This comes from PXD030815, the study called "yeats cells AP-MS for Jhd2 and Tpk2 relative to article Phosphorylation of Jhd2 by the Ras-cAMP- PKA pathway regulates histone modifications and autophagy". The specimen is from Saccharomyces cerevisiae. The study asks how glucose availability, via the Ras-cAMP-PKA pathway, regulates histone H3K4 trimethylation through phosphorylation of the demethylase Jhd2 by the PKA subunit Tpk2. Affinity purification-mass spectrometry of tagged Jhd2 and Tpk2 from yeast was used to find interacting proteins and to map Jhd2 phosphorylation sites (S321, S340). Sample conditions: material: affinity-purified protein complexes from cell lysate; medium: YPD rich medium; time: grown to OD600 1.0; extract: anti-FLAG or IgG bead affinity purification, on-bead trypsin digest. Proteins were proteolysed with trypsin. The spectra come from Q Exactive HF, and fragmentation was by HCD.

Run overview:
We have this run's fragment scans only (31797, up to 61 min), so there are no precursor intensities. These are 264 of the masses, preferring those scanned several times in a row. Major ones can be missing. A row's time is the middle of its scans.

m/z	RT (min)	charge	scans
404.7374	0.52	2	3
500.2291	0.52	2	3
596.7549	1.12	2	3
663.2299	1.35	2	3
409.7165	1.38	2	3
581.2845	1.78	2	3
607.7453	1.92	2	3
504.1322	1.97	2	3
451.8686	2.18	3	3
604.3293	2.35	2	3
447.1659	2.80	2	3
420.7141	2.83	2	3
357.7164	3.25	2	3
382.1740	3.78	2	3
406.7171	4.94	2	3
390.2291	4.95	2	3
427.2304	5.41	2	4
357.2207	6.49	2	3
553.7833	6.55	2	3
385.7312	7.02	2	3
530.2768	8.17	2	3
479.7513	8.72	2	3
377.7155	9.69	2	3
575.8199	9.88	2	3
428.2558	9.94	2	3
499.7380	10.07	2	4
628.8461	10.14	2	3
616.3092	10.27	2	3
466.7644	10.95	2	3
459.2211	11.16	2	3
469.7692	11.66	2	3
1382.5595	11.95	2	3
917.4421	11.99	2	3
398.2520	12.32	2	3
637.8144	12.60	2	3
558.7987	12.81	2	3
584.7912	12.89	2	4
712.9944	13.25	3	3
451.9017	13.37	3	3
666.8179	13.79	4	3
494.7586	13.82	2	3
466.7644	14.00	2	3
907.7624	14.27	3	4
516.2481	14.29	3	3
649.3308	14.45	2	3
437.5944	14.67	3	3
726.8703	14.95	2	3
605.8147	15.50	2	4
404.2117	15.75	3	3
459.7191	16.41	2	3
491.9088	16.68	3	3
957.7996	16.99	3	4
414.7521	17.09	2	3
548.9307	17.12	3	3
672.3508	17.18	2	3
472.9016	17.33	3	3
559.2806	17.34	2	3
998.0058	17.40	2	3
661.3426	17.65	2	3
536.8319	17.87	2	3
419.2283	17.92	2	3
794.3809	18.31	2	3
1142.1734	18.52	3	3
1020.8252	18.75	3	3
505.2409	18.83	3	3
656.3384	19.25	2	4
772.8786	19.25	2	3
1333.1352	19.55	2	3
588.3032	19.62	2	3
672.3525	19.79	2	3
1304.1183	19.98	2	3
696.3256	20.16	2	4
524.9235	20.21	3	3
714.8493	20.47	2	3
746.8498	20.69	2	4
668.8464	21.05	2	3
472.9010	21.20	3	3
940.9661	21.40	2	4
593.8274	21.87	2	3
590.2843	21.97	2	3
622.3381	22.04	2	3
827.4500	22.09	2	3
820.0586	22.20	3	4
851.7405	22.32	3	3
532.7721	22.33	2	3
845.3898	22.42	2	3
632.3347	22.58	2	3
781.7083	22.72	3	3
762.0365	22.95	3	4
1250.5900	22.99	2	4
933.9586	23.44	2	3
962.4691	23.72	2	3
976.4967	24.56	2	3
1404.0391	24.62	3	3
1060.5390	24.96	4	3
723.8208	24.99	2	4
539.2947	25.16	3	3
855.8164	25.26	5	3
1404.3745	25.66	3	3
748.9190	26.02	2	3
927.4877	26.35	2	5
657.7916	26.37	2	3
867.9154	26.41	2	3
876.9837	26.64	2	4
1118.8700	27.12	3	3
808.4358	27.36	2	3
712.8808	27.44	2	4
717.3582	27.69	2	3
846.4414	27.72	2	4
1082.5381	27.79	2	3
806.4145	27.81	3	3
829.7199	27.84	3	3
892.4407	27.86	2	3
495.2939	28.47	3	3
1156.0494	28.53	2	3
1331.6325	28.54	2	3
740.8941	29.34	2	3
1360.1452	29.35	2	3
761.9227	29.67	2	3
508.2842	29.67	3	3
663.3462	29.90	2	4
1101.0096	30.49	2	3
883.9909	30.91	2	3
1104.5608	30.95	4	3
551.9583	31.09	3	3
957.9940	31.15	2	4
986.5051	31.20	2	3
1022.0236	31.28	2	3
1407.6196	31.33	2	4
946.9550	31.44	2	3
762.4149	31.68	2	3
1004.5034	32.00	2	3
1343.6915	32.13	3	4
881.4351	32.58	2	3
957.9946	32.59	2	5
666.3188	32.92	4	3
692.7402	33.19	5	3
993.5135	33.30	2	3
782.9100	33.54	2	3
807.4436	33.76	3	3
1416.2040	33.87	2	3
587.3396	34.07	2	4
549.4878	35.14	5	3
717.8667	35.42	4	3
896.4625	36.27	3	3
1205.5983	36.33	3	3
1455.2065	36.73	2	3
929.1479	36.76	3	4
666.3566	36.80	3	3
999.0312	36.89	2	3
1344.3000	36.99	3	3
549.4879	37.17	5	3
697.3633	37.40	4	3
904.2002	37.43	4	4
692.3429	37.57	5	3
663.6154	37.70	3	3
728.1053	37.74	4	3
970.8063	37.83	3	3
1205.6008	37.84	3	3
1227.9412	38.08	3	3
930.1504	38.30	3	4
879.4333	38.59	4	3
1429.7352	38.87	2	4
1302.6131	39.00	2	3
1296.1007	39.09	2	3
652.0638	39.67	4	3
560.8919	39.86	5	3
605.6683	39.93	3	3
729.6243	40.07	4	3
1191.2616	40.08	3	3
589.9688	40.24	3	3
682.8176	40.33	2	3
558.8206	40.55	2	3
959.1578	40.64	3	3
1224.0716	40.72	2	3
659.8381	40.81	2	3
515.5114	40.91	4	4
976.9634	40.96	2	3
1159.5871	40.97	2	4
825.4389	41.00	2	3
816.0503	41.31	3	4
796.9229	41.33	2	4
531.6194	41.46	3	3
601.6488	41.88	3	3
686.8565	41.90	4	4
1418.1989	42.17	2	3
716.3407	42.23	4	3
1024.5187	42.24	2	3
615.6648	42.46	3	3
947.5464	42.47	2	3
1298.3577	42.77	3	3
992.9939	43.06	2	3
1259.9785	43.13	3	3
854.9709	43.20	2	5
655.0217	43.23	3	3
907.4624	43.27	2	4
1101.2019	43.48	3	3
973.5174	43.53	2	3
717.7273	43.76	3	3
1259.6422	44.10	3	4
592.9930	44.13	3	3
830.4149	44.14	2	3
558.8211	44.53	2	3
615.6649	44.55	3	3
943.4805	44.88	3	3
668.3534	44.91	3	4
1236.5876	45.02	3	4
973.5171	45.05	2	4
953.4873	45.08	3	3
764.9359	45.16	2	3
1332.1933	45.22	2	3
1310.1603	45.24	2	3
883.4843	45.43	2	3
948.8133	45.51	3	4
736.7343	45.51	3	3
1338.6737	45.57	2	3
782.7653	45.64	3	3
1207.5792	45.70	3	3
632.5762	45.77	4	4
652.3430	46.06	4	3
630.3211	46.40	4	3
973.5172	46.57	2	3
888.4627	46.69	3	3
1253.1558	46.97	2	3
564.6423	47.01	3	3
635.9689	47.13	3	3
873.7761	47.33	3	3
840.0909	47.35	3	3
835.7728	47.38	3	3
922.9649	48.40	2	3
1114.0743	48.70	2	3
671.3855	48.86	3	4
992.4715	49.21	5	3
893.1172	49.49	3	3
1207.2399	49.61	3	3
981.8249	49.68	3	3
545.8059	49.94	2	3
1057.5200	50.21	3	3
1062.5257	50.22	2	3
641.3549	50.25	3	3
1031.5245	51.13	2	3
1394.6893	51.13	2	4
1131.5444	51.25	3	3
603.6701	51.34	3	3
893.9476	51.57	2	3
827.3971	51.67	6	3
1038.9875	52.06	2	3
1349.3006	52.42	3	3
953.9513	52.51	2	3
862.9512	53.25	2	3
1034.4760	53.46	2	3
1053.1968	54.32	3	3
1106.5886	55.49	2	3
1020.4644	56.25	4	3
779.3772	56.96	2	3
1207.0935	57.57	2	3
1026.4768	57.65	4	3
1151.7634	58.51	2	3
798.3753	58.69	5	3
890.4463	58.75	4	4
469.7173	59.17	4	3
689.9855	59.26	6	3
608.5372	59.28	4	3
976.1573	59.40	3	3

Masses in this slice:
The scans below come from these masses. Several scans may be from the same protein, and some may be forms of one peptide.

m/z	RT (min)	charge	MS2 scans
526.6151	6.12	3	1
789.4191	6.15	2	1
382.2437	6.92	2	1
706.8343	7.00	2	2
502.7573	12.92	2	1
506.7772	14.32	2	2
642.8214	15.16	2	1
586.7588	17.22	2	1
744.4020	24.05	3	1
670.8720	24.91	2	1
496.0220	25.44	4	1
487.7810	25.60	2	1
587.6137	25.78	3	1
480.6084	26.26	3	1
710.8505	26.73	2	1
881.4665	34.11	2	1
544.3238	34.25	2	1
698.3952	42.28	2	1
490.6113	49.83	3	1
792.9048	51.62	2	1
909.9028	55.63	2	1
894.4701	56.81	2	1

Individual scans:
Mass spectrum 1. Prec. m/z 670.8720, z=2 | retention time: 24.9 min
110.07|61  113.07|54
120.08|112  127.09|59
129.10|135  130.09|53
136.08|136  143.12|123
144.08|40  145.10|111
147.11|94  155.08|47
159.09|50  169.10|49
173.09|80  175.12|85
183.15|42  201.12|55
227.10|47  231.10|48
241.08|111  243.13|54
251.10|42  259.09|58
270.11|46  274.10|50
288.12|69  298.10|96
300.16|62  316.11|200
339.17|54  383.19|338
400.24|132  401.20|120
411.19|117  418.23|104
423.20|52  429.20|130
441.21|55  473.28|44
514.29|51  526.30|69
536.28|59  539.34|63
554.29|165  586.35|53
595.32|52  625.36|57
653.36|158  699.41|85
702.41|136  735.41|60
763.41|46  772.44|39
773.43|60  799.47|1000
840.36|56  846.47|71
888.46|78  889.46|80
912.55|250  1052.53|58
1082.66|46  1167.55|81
Proposed sequence: EEGILPGGGTALVK
Est. probability: 90%
From: Heat shock protein 60, mitochondrial (HSP60, P19882)
Peak assignments:
ion	m/z
PG-CO internal	127.09
y1-H2O	129.10
y1-NH3	130.09
TA-CO internal	145.10
y1	147.11
PG internal	155.08
TA internal	173.09
a2	231.10
b2-H2O	241.08
b2	259.09
a3	288.12
b3-H2O	298.10
EGI internal	300.16
b3	316.11
y9^2	400.24
a4	401.20
b4-H2O	411.19
b4	429.20
PGGGTA internal	441.21
y8	702.41
y9	799.47
y10	912.55
y12	1082.66

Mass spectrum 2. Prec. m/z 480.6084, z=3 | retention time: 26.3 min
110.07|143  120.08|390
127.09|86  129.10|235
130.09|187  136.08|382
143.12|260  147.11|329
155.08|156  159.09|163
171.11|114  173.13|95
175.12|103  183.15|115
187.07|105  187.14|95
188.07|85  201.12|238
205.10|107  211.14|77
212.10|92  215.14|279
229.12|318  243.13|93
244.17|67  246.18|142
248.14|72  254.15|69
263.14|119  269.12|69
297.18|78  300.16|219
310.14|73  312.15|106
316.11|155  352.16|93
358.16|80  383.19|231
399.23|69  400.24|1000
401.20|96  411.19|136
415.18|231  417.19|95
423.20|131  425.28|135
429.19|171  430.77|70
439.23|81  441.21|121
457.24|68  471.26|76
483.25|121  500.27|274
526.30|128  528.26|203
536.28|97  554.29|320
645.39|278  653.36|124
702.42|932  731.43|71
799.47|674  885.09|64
Compared with scan 1, this peptide measures about 99.07 Da heavier. Recurring here: that scan's y1, y8, y9 and y9^2. Shifted by that mass: scan 1's b2 to 358.16 (b3 here), b3 to 415.18 (b4 here), b4 to 528.26 (b5 here).
Proposed sequence: VEEGILPGGGTALVK
Est. probability: 99%
From: Heat shock protein 60, mitochondrial (HSP60, P19882)
Peak assignments:
ion	m/z
y1-H2O	129.10
y1-NH3	130.09
y1	147.11
a2	201.12
PGG internal	212.10
b2	229.12
y2	246.18
PGGG internal	269.12
EGI internal	300.16
EEG internal	316.11
b3	358.16
y9^2	400.24
b4	415.18
EEGI internal	429.19
PGGGTA internal	441.21
a5	500.27
b5	528.26
y7	645.39
y8	702.42
y9	799.47

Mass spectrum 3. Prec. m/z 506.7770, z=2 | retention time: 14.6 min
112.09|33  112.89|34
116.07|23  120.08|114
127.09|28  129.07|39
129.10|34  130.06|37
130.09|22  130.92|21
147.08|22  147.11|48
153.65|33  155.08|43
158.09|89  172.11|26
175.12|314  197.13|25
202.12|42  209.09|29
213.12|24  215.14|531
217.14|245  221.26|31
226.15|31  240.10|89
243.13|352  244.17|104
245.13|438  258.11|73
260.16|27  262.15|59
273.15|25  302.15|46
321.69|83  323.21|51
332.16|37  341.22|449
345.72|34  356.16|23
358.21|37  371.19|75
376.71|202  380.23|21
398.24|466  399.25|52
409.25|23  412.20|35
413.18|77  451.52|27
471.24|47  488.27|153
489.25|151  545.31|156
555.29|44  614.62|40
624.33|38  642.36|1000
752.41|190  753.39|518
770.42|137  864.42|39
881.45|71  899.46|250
Proposed sequence: IEQPFGPPK
Est. probability: 99%
From: Heat shock protein 60, mitochondrial (HSP60, P19882)
Peak assignments:
ion	m/z
immonium F	120.08
GP-CO internal	127.09
y1-H2O	129.10
y1-NH3	130.09
y1	147.11
GP internal	155.08
a2	215.14
y2-H2O	226.15
EQ-H2O internal	240.10
b2	243.13
y2	244.17
EQ internal	258.11
PFG internal	302.15
y6^2	321.69
y3-H2O	323.21
y3	341.22
b3	371.19
y4-H2O	380.23
y4	398.24
y5	545.31
y6	642.36
y7-NH3	753.39
y7	770.42
y8-H2O	881.45
y8	899.46

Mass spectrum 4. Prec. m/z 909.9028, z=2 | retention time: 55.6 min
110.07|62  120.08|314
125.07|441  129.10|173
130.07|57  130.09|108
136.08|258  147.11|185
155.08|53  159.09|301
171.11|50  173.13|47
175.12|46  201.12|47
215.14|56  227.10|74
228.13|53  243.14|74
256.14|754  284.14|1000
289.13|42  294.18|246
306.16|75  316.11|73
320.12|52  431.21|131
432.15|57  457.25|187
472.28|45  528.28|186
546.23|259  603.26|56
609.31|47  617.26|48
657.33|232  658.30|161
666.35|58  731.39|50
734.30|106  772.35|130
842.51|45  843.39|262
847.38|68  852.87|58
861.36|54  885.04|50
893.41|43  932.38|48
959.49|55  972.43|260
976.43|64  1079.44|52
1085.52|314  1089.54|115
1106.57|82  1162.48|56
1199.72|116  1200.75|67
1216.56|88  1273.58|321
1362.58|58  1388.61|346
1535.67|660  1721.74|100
Proposed sequence: PWFDGMLEADEAYFK
Est. probability: 99%
From: Fructose-bisphosphate aldolase (FBA1, P14540)
Peak assignments:
ion	m/z
immonium F	120.08
y1-H2O	129.10
y1-NH3	130.09
immonium Y	136.08
y1	147.11
immonium W	159.09
LE-CO internal	215.14
LE internal	243.14
a2	256.14
b2	284.14
y2	294.18
EAD internal	316.11
FDG internal	320.12
b3	431.21
y3	457.25
y4	528.28
b4	546.23
b5	603.26
y5	657.33
b6	734.30
y6	772.35
y7	843.39
b7	847.38
y14-NH3^2	852.87
y8	972.43
b8	976.43
y9	1085.52
b10	1162.48
y10	1216.56
y11	1273.58
b12	1362.58
y12	1388.61
y13	1535.67
y14	1721.74

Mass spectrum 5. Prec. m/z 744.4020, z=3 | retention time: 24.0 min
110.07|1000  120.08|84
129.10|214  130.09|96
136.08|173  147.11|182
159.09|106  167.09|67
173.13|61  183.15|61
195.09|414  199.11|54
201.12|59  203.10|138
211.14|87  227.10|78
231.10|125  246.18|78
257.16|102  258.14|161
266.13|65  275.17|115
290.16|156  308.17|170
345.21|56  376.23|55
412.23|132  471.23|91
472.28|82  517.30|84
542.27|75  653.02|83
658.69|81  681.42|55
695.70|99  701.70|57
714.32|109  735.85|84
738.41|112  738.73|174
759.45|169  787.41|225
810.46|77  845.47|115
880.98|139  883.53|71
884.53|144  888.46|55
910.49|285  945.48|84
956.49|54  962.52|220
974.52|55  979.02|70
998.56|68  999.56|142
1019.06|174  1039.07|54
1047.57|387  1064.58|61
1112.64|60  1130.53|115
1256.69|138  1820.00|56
Proposed sequence: HGLYAGDIALRPEILAEHQK
Est. probability: 99%
From: Fructose-bisphosphate aldolase (FBA1, P14540)
Peak assignments:
ion	m/z
immonium H	110.07
y1-H2O	129.10
y1-NH3	130.09
immonium Y	136.08
y1	147.11
a2	167.09
b2	195.09
PE-CO internal	199.11
PE internal	227.10
y2-H2O	257.16
y2-NH3	258.14
HQ internal	266.13
y2	275.17
b3-H2O	290.16
b3	308.17
y3	412.23
b4	471.23
b5	542.27
b7	714.32
parent-H2O^3	738.41
parent-NH3^3	738.73
y13^2	759.45
b15^2	810.46
y15^2	845.47
y16^2	880.98
b17^2	910.49
y17^2	962.52
b18^2	979.02
y18^2	1019.06
y19-NH3^2	1039.07
y19^2	1047.57
y9	1064.58

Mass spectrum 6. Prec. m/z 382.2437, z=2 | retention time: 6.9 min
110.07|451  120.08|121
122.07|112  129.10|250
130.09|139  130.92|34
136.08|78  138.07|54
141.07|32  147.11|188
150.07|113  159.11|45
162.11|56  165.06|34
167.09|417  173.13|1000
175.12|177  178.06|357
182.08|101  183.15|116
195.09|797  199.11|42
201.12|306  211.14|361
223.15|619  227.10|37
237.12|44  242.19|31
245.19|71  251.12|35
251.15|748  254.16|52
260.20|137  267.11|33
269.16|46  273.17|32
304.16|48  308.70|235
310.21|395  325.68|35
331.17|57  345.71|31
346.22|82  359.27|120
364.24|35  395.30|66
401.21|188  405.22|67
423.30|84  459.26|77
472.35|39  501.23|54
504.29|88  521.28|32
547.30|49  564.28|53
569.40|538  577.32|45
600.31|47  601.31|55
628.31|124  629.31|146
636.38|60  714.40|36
Proposed sequence: GHPLVLK
Est. probability: 99%
From: Rab GDP-dissociation inhibitor (GDI1, P39958)
Peak assignments:
ion	m/z
immonium H	110.07
y1-H2O	129.10
y1-NH3	130.09
y1	147.11
a2	167.09
b2	195.09
y2-H2O	242.19
y2	260.20
PLV internal	310.21
y3	359.27
b4	405.22
PLVL internal	423.30
y4	472.35
b5	504.29
y5	569.40

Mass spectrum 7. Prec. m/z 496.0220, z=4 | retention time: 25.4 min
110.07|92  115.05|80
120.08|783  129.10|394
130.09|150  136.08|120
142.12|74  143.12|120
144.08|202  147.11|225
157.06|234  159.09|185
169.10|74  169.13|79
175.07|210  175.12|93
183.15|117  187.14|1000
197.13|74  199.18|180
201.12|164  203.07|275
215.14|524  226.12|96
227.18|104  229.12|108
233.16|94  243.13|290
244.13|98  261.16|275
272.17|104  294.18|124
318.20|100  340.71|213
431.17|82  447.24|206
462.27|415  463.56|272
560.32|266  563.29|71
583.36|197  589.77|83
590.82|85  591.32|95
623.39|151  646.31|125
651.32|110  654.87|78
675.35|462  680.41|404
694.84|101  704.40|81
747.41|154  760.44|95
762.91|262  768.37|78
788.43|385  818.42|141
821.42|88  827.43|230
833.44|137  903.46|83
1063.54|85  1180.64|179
Proposed sequence: TIIETDKPHIELEPAFK
Est. probability: 99%
From: Rab GDP-dissociation inhibitor (GDI1, P39958)
Peak assignments:
ion	m/z
immonium H	110.07
immonium F	120.08
y1-H2O	129.10
y1-NH3	130.09
y1	147.11
a2	187.14
b2-H2O	197.13
b2	215.14
y2	294.18
y4	462.27
y10^2	590.82
y5	591.32
y11^2	654.87
y6	704.40
y13^2	762.91
y14-H2O^2	818.42
y14^2	827.43
y7	833.44
y10	1180.64

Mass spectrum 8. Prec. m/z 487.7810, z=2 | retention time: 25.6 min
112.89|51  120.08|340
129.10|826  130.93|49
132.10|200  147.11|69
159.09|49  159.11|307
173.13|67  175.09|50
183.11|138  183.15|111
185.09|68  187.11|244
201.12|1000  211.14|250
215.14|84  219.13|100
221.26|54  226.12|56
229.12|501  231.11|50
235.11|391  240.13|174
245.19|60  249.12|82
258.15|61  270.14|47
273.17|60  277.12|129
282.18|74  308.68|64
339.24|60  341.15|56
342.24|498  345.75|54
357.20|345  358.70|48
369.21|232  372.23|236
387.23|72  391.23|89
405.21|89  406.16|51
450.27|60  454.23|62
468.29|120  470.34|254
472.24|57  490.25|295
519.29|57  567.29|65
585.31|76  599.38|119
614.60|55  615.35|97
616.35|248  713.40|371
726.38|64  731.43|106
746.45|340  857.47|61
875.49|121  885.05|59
Proposed sequence: VEFEKPLL
Est. probability: 99%
From: Heat shock protein 60, mitochondrial (HSP60, P19882)
Peak assignments:
ion	m/z
immonium F	120.08
y1	132.10
a2	201.12
b2	229.12
y2	245.19
KPL internal	339.24
y3	342.24
FEK internal	405.21
EFE internal	406.16
EKPL internal	468.29
y4	470.34
y5	599.38
y6	746.45
y7-H2O	857.47
y7	875.49

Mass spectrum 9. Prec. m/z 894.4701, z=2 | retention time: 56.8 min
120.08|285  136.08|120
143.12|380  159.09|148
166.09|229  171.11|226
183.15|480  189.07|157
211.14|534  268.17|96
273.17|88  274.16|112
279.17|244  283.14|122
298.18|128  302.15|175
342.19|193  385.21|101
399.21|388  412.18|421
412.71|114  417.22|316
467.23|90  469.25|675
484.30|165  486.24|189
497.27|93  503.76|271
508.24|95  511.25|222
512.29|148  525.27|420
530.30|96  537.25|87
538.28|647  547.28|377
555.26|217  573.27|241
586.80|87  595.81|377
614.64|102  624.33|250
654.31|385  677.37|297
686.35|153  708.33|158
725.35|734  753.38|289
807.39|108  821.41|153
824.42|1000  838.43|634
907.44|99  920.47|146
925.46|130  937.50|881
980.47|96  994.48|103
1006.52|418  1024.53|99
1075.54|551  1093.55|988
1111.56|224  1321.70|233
Proposed sequence: VPANEIEAISSPLMGIF
Est. probability: 99%
From: Rab GDP-dissociation inhibitor (GDI1, P39958)
Peak assignments:
ion	m/z
immonium F	120.08
y1	166.09
b3	268.17
y2	279.17
PAN internal	283.14
SPL internal	298.18
LMG internal	302.15
PLM internal	342.19
ISSP internal	385.21
PLMG internal	399.21
PANE internal	412.18
y4	467.23
b5	511.25
PLMGI internal	512.29
PANEI internal	525.27
b6	624.33
PANEIE internal	654.31
y6	677.37
b7	753.38
b8-NH3	807.39
b8	824.42
b9-NH3	920.47
b9	937.50
b10-H2O	1006.52
b10	1024.53
b11-H2O	1093.55
b11	1111.56
b13	1321.70

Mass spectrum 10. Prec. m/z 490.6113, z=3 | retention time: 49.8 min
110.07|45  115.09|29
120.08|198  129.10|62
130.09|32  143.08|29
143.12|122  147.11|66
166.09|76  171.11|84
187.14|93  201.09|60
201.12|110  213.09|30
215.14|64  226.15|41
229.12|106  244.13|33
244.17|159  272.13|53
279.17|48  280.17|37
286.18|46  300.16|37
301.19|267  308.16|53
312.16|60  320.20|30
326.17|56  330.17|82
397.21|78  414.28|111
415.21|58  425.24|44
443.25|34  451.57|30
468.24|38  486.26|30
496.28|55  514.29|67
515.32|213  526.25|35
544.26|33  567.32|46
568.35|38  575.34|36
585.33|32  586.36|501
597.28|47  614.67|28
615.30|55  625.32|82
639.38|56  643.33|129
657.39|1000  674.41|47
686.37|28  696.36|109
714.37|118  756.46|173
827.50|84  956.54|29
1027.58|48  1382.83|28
Proposed sequence: VETLAEAVAATLGPK
Est. probability: 99%
From: Heat shock protein 60, mitochondrial (HSP60, P19882)
Peak assignments:
ion	m/z
AA-CO internal	115.09
y1-H2O	129.10
y1-NH3	130.09
AA internal	143.08
AV-CO internal	143.12
y1	147.11
AV internal	171.11
TL-CO internal	187.14
AE internal	201.09
a2	201.12
TL internal	215.14
y2-H2O	226.15
b2	229.12
AAT internal	244.13
y2	244.17
AEA internal	272.13
TLA internal	286.18
EAV internal	300.16
y3	301.19
b3-H2O	312.16
y7-H2O^2	320.20
b3	330.17
y4	414.28
b4-H2O	425.24
b4	443.25
b5-H2O	496.28
b5	514.29
y5	515.32
y6-H2O	568.35
y6	586.36
b6-H2O	625.32
y7-H2O	639.38
b6	643.33
y7	657.39
a7	686.37
b7-H2O	696.36
b7	714.37
y8	756.46
y9	827.50
y10	956.54
y11	1027.58

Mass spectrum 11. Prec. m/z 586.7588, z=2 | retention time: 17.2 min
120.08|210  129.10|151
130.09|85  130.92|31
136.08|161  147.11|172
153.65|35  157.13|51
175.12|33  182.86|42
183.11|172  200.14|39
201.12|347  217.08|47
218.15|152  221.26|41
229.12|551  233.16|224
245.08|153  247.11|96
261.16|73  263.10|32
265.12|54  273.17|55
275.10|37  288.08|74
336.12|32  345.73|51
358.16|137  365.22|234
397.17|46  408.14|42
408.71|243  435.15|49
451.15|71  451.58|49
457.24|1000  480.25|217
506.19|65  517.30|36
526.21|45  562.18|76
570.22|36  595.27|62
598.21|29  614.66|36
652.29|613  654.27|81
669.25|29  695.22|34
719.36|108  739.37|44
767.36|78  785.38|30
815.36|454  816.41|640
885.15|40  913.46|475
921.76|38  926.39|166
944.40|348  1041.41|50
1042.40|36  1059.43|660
Proposed sequence: IDEYGDDFAK
Est. probability: 99%
From: Heat shock protein 60, mitochondrial (HSP60, P19882)
Peak assignments:
ion	m/z
immonium F	120.08
y1-H2O	129.10
y1-NH3	130.09
immonium Y	136.08
y1	147.11
y2-H2O	200.14
a2	201.12
DE-CO internal	217.08
y2	218.15
b2	229.12
DE internal	245.08
DF internal	263.10
GDD internal	288.08
YGD internal	336.12
b3	358.16
y3	365.22
DEY internal	408.14
GDDF internal	435.15
YGDD internal	451.15
y4	480.25
y5	595.27
y6	652.29
y7	815.36
y8-H2O	926.39
y8	944.40
y9-H2O	1041.41
y9-NH3	1042.40
y9	1059.43

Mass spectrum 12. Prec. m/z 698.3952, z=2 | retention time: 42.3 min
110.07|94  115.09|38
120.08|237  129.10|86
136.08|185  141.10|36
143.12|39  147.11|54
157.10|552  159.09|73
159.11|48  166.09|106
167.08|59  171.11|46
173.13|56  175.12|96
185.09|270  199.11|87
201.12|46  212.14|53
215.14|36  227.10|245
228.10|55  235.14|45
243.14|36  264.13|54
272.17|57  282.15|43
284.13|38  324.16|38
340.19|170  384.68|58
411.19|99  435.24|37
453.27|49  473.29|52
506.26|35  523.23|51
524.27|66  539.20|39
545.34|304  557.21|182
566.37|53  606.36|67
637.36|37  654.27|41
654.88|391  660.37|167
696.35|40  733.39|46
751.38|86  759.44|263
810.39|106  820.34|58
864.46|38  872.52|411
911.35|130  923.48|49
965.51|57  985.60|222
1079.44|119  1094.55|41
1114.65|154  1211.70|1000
Proposed sequence: SPPEILVDGILSR
Est. probability: 99%
From: DNA-directed RNA polymerase I subunit RPA49 (RPA49, Q01080)
Peak assignments:
ion	m/z
GI-CO internal	143.12
a2	157.10
b2-H2O	167.08
GI internal	171.11
LS-CO internal	173.13
y1	175.12
b2	185.09
PE-CO internal	199.11
LS internal	201.12
EI-CO internal	215.14
PE internal	227.10
EI internal	243.14
b3-H2O	264.13
b3	282.15
PPE internal	324.16
PEI internal	340.19
b4	411.19
PEIL internal	453.27
b5-H2O	506.26
b5	524.27
y5	545.34
y11^2	606.36
b6	637.36
y12^2	654.88
y6	660.37
y7	759.44
y8	872.52
y9	985.60
y10	1114.65
y11	1211.70

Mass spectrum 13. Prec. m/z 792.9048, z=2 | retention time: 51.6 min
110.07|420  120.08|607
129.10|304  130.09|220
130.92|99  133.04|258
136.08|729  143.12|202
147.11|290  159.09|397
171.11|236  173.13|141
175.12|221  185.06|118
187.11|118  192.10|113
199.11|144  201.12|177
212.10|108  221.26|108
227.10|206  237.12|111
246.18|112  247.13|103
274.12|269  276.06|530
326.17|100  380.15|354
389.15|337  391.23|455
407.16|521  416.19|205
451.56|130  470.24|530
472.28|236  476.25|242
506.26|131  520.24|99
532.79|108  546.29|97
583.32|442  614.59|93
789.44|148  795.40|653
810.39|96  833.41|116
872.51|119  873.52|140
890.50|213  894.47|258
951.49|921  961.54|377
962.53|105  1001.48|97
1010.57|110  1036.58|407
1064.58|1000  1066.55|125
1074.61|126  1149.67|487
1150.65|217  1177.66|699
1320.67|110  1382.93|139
Proposed sequence: YTDMLATGIIDPFK
Est. probability: 99%
From: Heat shock protein 60, mitochondrial (HSP60, P19882)
Peak assignments:
ion	m/z
immonium F	120.08
y1-H2O	129.10
y1-NH3	130.09
immonium Y	136.08
y1	147.11
a2	237.12
IDP internal	326.17
b3	380.15
y3	391.23
y4	506.26
y7	789.44
y8	890.50
y9	961.54
y10	1074.61
y12	1320.67

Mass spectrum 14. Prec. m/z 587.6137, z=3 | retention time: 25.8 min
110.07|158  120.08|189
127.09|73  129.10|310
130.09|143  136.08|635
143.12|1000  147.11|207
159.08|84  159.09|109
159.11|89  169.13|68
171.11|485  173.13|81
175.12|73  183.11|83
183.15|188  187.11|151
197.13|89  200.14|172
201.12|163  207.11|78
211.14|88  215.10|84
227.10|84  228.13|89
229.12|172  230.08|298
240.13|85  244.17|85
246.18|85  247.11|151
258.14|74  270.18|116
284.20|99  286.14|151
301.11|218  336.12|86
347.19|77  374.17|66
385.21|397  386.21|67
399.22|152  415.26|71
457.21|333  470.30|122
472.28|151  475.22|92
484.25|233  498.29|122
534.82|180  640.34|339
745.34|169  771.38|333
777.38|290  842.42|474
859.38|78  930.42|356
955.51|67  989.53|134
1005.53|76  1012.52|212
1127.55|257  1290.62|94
Proposed sequence: GLNDAYDGLAMGVHAEK
Est. probability: 99%
From: Acetyl-CoA acetyltransferase (ERG10, P41338)
Peak assignments:
ion	m/z
immonium H	110.07
y1-H2O	129.10
y1-NH3	130.09
immonium Y	136.08
a2	143.12
y1	147.11
b2	171.11
LN-CO internal	200.14
LN internal	228.13
ND internal	230.08
y2-H2O	258.14
DGL internal	286.14
NDA internal	301.11
YDG internal	336.12
y3	347.19
y4	484.25
y6	640.34
y7	771.38
y8	842.42
y9	955.51
y10	1012.52
y11	1127.55
y12	1290.62

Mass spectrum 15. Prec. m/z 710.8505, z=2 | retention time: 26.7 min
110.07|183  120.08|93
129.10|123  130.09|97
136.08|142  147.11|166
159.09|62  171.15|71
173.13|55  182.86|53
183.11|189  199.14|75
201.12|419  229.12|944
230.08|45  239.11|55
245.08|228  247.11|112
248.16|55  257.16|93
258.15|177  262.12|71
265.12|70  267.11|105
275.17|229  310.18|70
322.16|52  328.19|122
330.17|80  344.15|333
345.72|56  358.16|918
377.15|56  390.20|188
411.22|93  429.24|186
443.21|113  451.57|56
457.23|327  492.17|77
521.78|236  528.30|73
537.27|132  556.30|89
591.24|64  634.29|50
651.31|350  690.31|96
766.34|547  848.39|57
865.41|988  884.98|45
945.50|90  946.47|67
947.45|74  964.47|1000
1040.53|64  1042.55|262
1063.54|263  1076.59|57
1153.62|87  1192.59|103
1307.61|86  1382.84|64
Proposed sequence: LDEVVVDNFDQK
Est. probability: 99%
From: Heat shock protein 60, mitochondrial (HSP60, P19882)
Peak assignments:
ion	m/z
immonium F	120.08
y1-H2O	129.10
y1-NH3	130.09
y1	147.11
VV-CO internal	171.15
VV internal	199.14
a2	201.12
b2	229.12
DN internal	230.08
DE internal	245.08
y2-H2O	257.16
y2-NH3	258.15
NF internal	262.12
y2	275.17
EVV-H2O internal	310.18
EVV internal	328.19
a3	330.17
DEV internal	344.15
b3	358.16
DNF internal	377.15
y3	390.20
a4	429.24
DEVV internal	443.21
b4	457.23
DNFD internal	492.17
a5	528.30
y4	537.27
b5	556.30
y5-NH3	634.29
y5	651.31
y6	766.34
y7	865.41
y8-H2O	946.47
y8-NH3	947.45
y8	964.47
y9	1063.54
y10	1192.59
y11	1307.61

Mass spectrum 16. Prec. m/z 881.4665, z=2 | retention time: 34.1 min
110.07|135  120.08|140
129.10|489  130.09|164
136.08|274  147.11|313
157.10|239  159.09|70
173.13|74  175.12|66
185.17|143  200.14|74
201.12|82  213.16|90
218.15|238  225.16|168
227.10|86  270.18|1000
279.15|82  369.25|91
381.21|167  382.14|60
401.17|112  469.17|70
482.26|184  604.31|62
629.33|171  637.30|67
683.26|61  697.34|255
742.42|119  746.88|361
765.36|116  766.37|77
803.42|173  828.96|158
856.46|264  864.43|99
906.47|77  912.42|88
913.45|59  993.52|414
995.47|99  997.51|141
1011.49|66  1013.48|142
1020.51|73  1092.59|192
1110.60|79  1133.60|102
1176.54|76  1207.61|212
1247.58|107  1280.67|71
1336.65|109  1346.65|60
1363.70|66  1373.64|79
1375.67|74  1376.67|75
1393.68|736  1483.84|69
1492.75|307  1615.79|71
Proposed sequence: GVIVGEDVHNLFTYAK
Est. probability: 99%
From: Fructose-bisphosphate aldolase (FBA1, P14540)
Peak assignments:
ion	m/z
immonium H	110.07
immonium F	120.08
a2	129.10
y1-NH3	130.09
immonium Y	136.08
y1	147.11
b2	157.10
VI-CO internal	185.17
y2-H2O	200.14
y2-NH3	201.12
VI internal	213.16
y2	218.15
b3	270.18
b4	369.25
y3	381.21
VGED internal	401.17
y4	482.26
y10^2	604.31
y5	629.33
y12^2	697.34
y6	742.42
y13^2	746.88
y14^2	803.42
y7	856.46
b9	906.47
y8	993.52
b10	1020.51
y9	1092.59
b11	1133.60
y10	1207.61
b12	1280.67
y11	1336.65
b13-H2O	1363.70
y12-H2O	1375.67
y12-H2O 13C	1376.67
y12	1393.68
y13	1492.75

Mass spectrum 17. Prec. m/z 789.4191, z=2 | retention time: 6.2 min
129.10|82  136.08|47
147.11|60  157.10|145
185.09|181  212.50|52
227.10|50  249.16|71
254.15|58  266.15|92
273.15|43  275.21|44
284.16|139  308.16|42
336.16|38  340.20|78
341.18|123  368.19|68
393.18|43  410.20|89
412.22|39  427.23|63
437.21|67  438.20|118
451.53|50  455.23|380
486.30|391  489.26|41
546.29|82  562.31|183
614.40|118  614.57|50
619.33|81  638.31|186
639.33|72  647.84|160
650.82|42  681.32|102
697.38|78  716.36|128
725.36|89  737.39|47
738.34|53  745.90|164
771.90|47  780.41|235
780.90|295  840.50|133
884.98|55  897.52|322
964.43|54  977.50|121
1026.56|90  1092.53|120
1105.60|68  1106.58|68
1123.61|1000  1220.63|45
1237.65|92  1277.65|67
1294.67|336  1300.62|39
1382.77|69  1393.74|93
Proposed sequence: SPVGNPEGPEKPNKK
Est. probability: 99%
From: Fructose-bisphosphate aldolase (FBA1, P14540)
Peak assignments:
ion	m/z
y1-H2O	129.10
y1	147.11
a2	157.10
b2	185.09
PE internal	227.10
PVG internal	254.15
b3-H2O	266.15
y2	275.21
b3	284.16
KPN internal	340.20
b4	341.18
PVGN internal	368.19
GPEK internal	412.22
a5	427.23
b5-H2O	437.21
b5-NH3	438.20
b5	455.23
y4	486.30
y10^2	562.31
y5	614.40
y11^2	619.33
PEGPEK internal	638.31
y12-NH3^2	639.33
y12^2	647.84
b7	681.32
y13^2	697.38
b14^2	716.36
y14-NH3^2	737.39
b8	738.34
y14^2	745.90
parent-H2O^2	780.41
parent-NH3^2	780.90
y7	840.50
y8	897.52
b10	964.43
y9	1026.56
b11	1092.53
y10-H2O	1105.60
y10-NH3	1106.58
y10	1123.61
y11-NH3	1220.63
y11	1237.65
y12-NH3	1277.65
y12	1294.67
y13	1393.74

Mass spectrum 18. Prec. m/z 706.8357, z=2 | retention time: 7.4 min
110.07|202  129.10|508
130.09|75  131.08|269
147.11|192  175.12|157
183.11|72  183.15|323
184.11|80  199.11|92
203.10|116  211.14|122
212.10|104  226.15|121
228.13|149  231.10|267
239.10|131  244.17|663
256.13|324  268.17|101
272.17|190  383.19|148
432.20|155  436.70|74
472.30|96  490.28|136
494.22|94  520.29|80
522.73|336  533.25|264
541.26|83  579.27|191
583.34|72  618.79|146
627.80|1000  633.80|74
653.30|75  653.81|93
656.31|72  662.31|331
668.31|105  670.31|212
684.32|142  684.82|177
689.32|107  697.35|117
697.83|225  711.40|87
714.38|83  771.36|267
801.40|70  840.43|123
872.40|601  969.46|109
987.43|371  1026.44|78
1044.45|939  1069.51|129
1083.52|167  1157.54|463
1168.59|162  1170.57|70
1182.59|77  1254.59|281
Proposed sequence: TEVNEEQASHLR
Est. probability: 90%
From: Protein SSO1 (SSO1, P32867)
Peak assignments:
ion	m/z
immonium H	110.07
y1	175.12
a2	203.10
b2	231.10
y9-H2O^2	533.25
y5	583.34
y11^2	656.31
parent-H2O^2	697.83
y6	711.40
y7	840.43
y8	969.46
y9	1083.52
y10	1182.59

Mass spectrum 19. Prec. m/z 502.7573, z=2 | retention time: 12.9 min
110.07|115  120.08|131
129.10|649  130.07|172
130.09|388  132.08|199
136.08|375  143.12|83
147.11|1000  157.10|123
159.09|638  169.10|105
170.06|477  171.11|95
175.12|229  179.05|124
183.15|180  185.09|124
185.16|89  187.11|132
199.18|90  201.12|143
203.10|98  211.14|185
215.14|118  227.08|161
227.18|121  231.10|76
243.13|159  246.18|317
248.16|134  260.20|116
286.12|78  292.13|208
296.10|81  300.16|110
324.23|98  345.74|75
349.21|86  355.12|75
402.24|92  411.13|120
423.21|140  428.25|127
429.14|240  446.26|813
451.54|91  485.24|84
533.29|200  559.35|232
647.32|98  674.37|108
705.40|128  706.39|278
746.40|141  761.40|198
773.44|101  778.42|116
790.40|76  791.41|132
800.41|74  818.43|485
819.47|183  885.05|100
Proposed sequence: WGSDIPTTK
Est. probability: 99%
From: Asparagine synthetase [glutamine-hydrolyzing] 1 (ASN1, P49089)
Peak assignments:
ion	m/z
y1-H2O	129.10
y1-NH3	130.09
y1	147.11
immonium W	159.09
y2	248.16
PTT internal	300.16
y3	349.21
y4-H2O	428.25
y4	446.26
y5	559.35
y6	674.37
y7	761.40
y8-H2O	800.41
y8	818.43

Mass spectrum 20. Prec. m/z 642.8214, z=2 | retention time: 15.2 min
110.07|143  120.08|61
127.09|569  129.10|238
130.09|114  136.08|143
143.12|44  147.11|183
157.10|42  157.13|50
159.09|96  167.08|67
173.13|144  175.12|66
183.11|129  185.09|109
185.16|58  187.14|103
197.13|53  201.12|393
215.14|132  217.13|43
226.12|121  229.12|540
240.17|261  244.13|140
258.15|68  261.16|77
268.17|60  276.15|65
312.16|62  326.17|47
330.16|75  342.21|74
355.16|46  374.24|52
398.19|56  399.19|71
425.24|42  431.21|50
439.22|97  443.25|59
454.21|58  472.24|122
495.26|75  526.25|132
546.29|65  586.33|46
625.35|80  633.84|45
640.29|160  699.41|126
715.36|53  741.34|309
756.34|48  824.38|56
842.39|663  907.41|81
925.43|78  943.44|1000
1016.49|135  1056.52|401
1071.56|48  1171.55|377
Proposed sequence: IDITTTNSYEK
Est. probability: 99%
From: Heat shock protein 60, mitochondrial (HSP60, P19882)
Peak assignments:
ion	m/z
y1-H2O	129.10
y1-NH3	130.09
immonium Y	136.08
y1	147.11
IT-CO internal	187.14
IT-H2O internal	197.13
a2	201.12
IT internal	215.14
b2	229.12
y2-H2O	258.15
y2	276.15
DIT-H2O internal	312.16
DIT internal	330.16
b4-H2O	425.24
DITT internal	431.21
y3	439.22
b4	443.25
y4	526.25
y5	640.29
y6	741.34
y7-H2O	824.38
y7	842.39
y8-H2O	925.43
y8	943.44
y9	1056.52
y10	1171.55

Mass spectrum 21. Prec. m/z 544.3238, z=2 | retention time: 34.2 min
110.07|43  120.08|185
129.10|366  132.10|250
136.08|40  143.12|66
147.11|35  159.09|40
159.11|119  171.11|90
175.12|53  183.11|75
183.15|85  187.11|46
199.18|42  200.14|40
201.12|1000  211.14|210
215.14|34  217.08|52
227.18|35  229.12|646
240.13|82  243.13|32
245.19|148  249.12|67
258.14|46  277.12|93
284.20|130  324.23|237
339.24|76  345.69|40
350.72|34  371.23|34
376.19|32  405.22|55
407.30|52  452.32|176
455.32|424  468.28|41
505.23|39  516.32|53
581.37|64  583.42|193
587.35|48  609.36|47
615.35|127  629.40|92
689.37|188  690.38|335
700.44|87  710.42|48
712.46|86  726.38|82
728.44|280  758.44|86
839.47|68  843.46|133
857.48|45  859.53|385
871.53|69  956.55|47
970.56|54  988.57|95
Against scan 8, this peptide measures about 113.09 Da heavier. Recurring here: scan 8's b2, y1 and y2. Moved by the same mass: that scan's y3 to 455.32 (y4 here), y4 to 583.42 (y5 here), y5 to 712.46 (y6 here), y6 to 859.53 (y7 here), y7 to 988.57 (y8 here).
Proposed sequence: VEFEKPLLL
Est. probability: 99%
From: Heat shock protein 60, mitochondrial (HSP60, P19882)
Peak assignments:
ion	m/z
immonium F	120.08
y1	132.10
PL-CO internal	183.15
a2	201.12
PL internal	211.14
y2-H2O	227.18
b2	229.12
EK-H2O internal	240.13
y2	245.19
EF-CO internal	249.12
EK internal	258.14
EF internal	277.12
PLL internal	324.23
KPL internal	339.24
b3	376.19
FEK internal	405.22
KPLL internal	452.32
y4	455.32
EKPL internal	468.28
b4	505.23
y5	583.42
y6	712.46
b7	843.46
y7	859.53
b8	956.55
y8-H2O	970.56
y8	988.57

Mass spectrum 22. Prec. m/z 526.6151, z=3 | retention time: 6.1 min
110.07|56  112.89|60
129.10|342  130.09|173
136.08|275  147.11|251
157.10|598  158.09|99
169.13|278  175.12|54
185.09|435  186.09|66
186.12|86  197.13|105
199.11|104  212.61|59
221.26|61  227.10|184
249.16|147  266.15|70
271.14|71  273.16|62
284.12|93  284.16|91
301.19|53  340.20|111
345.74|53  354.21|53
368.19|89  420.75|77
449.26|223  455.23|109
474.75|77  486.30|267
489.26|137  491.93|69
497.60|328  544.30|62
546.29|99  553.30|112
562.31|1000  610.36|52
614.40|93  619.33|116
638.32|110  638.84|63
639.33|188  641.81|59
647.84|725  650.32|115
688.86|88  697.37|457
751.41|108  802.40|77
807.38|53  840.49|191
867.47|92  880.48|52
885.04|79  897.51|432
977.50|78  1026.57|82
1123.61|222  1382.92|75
The same neutral mass as scan 17, in a different charge state and at about the same time. Shared peaks include that scan's y7, y8, y9, y10, y10^2, y11^2, y12^2 and y13^2.
Proposed sequence: SPVGNPEGPEKPNKK
Est. probability: 99%
From: Fructose-bisphosphate aldolase (FBA1, P14540)
Peak assignments:
ion	m/z
y1-H2O	129.10
y1-NH3	130.09
y1	147.11
a2	157.10
PV-CO internal	169.13
b2	185.09
PV internal	197.13
PE-CO internal	199.11
PE internal	227.10
b3-H2O	266.15
VGN internal	271.14
PEG internal	284.12
b3	284.16
KPN internal	340.20
PVGN internal	368.19
y7^2	420.75
y8^2	449.26
y4	486.30
y14^3	497.60
y10-H2O^2	553.30
y10^2	562.31
y5	614.40
y11^2	619.33
y12-H2O^2	638.84
y12-NH3^2	639.33
y12^2	647.84
y13-NH3^2	688.86
y13^2	697.37
y7	840.49
y8-NH3	880.48
y8	897.51
y9	1026.57
y10	1123.61

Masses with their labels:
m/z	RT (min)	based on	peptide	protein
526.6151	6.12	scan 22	SPVGNPEGPEKPNKK	FBA1
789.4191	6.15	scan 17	SPVGNPEGPEKPNKK	FBA1
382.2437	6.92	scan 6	GHPLVLK	GDI1
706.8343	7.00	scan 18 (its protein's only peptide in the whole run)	TEVNEEQASHLR	SSO1 (rests on one peptide)
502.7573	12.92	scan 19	WGSDIPTTK	ASN1
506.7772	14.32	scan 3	IEQPFGPPK	HSP60
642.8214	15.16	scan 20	IDITTTNSYEK	HSP60
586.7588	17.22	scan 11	IDEYGDDFAK	HSP60
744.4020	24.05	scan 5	HGLYAGDIALRPEILAEHQK	FBA1
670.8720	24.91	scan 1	EEGILPGGGTALVK	HSP60
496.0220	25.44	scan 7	TIIETDKPHIELEPAFK	GDI1
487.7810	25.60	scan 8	VEFEKPLL	HSP60
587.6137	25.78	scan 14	GLNDAYDGLAMGVHAEK	ERG10
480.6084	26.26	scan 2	VEEGILPGGGTALVK	HSP60
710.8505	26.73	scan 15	LDEVVVDNFDQK	HSP60
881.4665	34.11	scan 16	GVIVGEDVHNLFTYAK	FBA1
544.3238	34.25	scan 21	VEFEKPLLL	HSP60
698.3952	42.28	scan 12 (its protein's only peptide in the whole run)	SPPEILVDGILSR	RPA49 (rests on one peptide)
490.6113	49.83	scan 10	VETLAEAVAATLGPK	HSP60
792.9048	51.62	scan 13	YTDMLATGIIDPFK	HSP60
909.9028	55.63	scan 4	PWFDGMLEADEAYFK	FBA1
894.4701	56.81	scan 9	VPANEIEAISSPLMGIF	GDI1

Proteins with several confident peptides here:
- Scans 1, 2, 3, 8, 10, 11, 13, 15, 20 and 21: 10 peptides of Heat shock protein 60, mitochondrial (HSP60, P19882). These scans cover residues 41-55, 61-69, 234-242, 374-384, 429-443, 448-459, 492-501 and 510-523 of its 572 residues.
- Scans 4, 5, 16, 17 and 22: 4 peptides of Fructose-bisphosphate aldolase (FBA1, P14540). These scans cover residues 12-27, 118-132, 227-246 and 313-327 of its 359 residues.
- Scans 6, 7 and 9: 3 peptides of Rab GDP-dissociation inhibitor (GDI1, P39958). These scans cover residues 127-143, 366-382 and 437-443 of its 451 residues.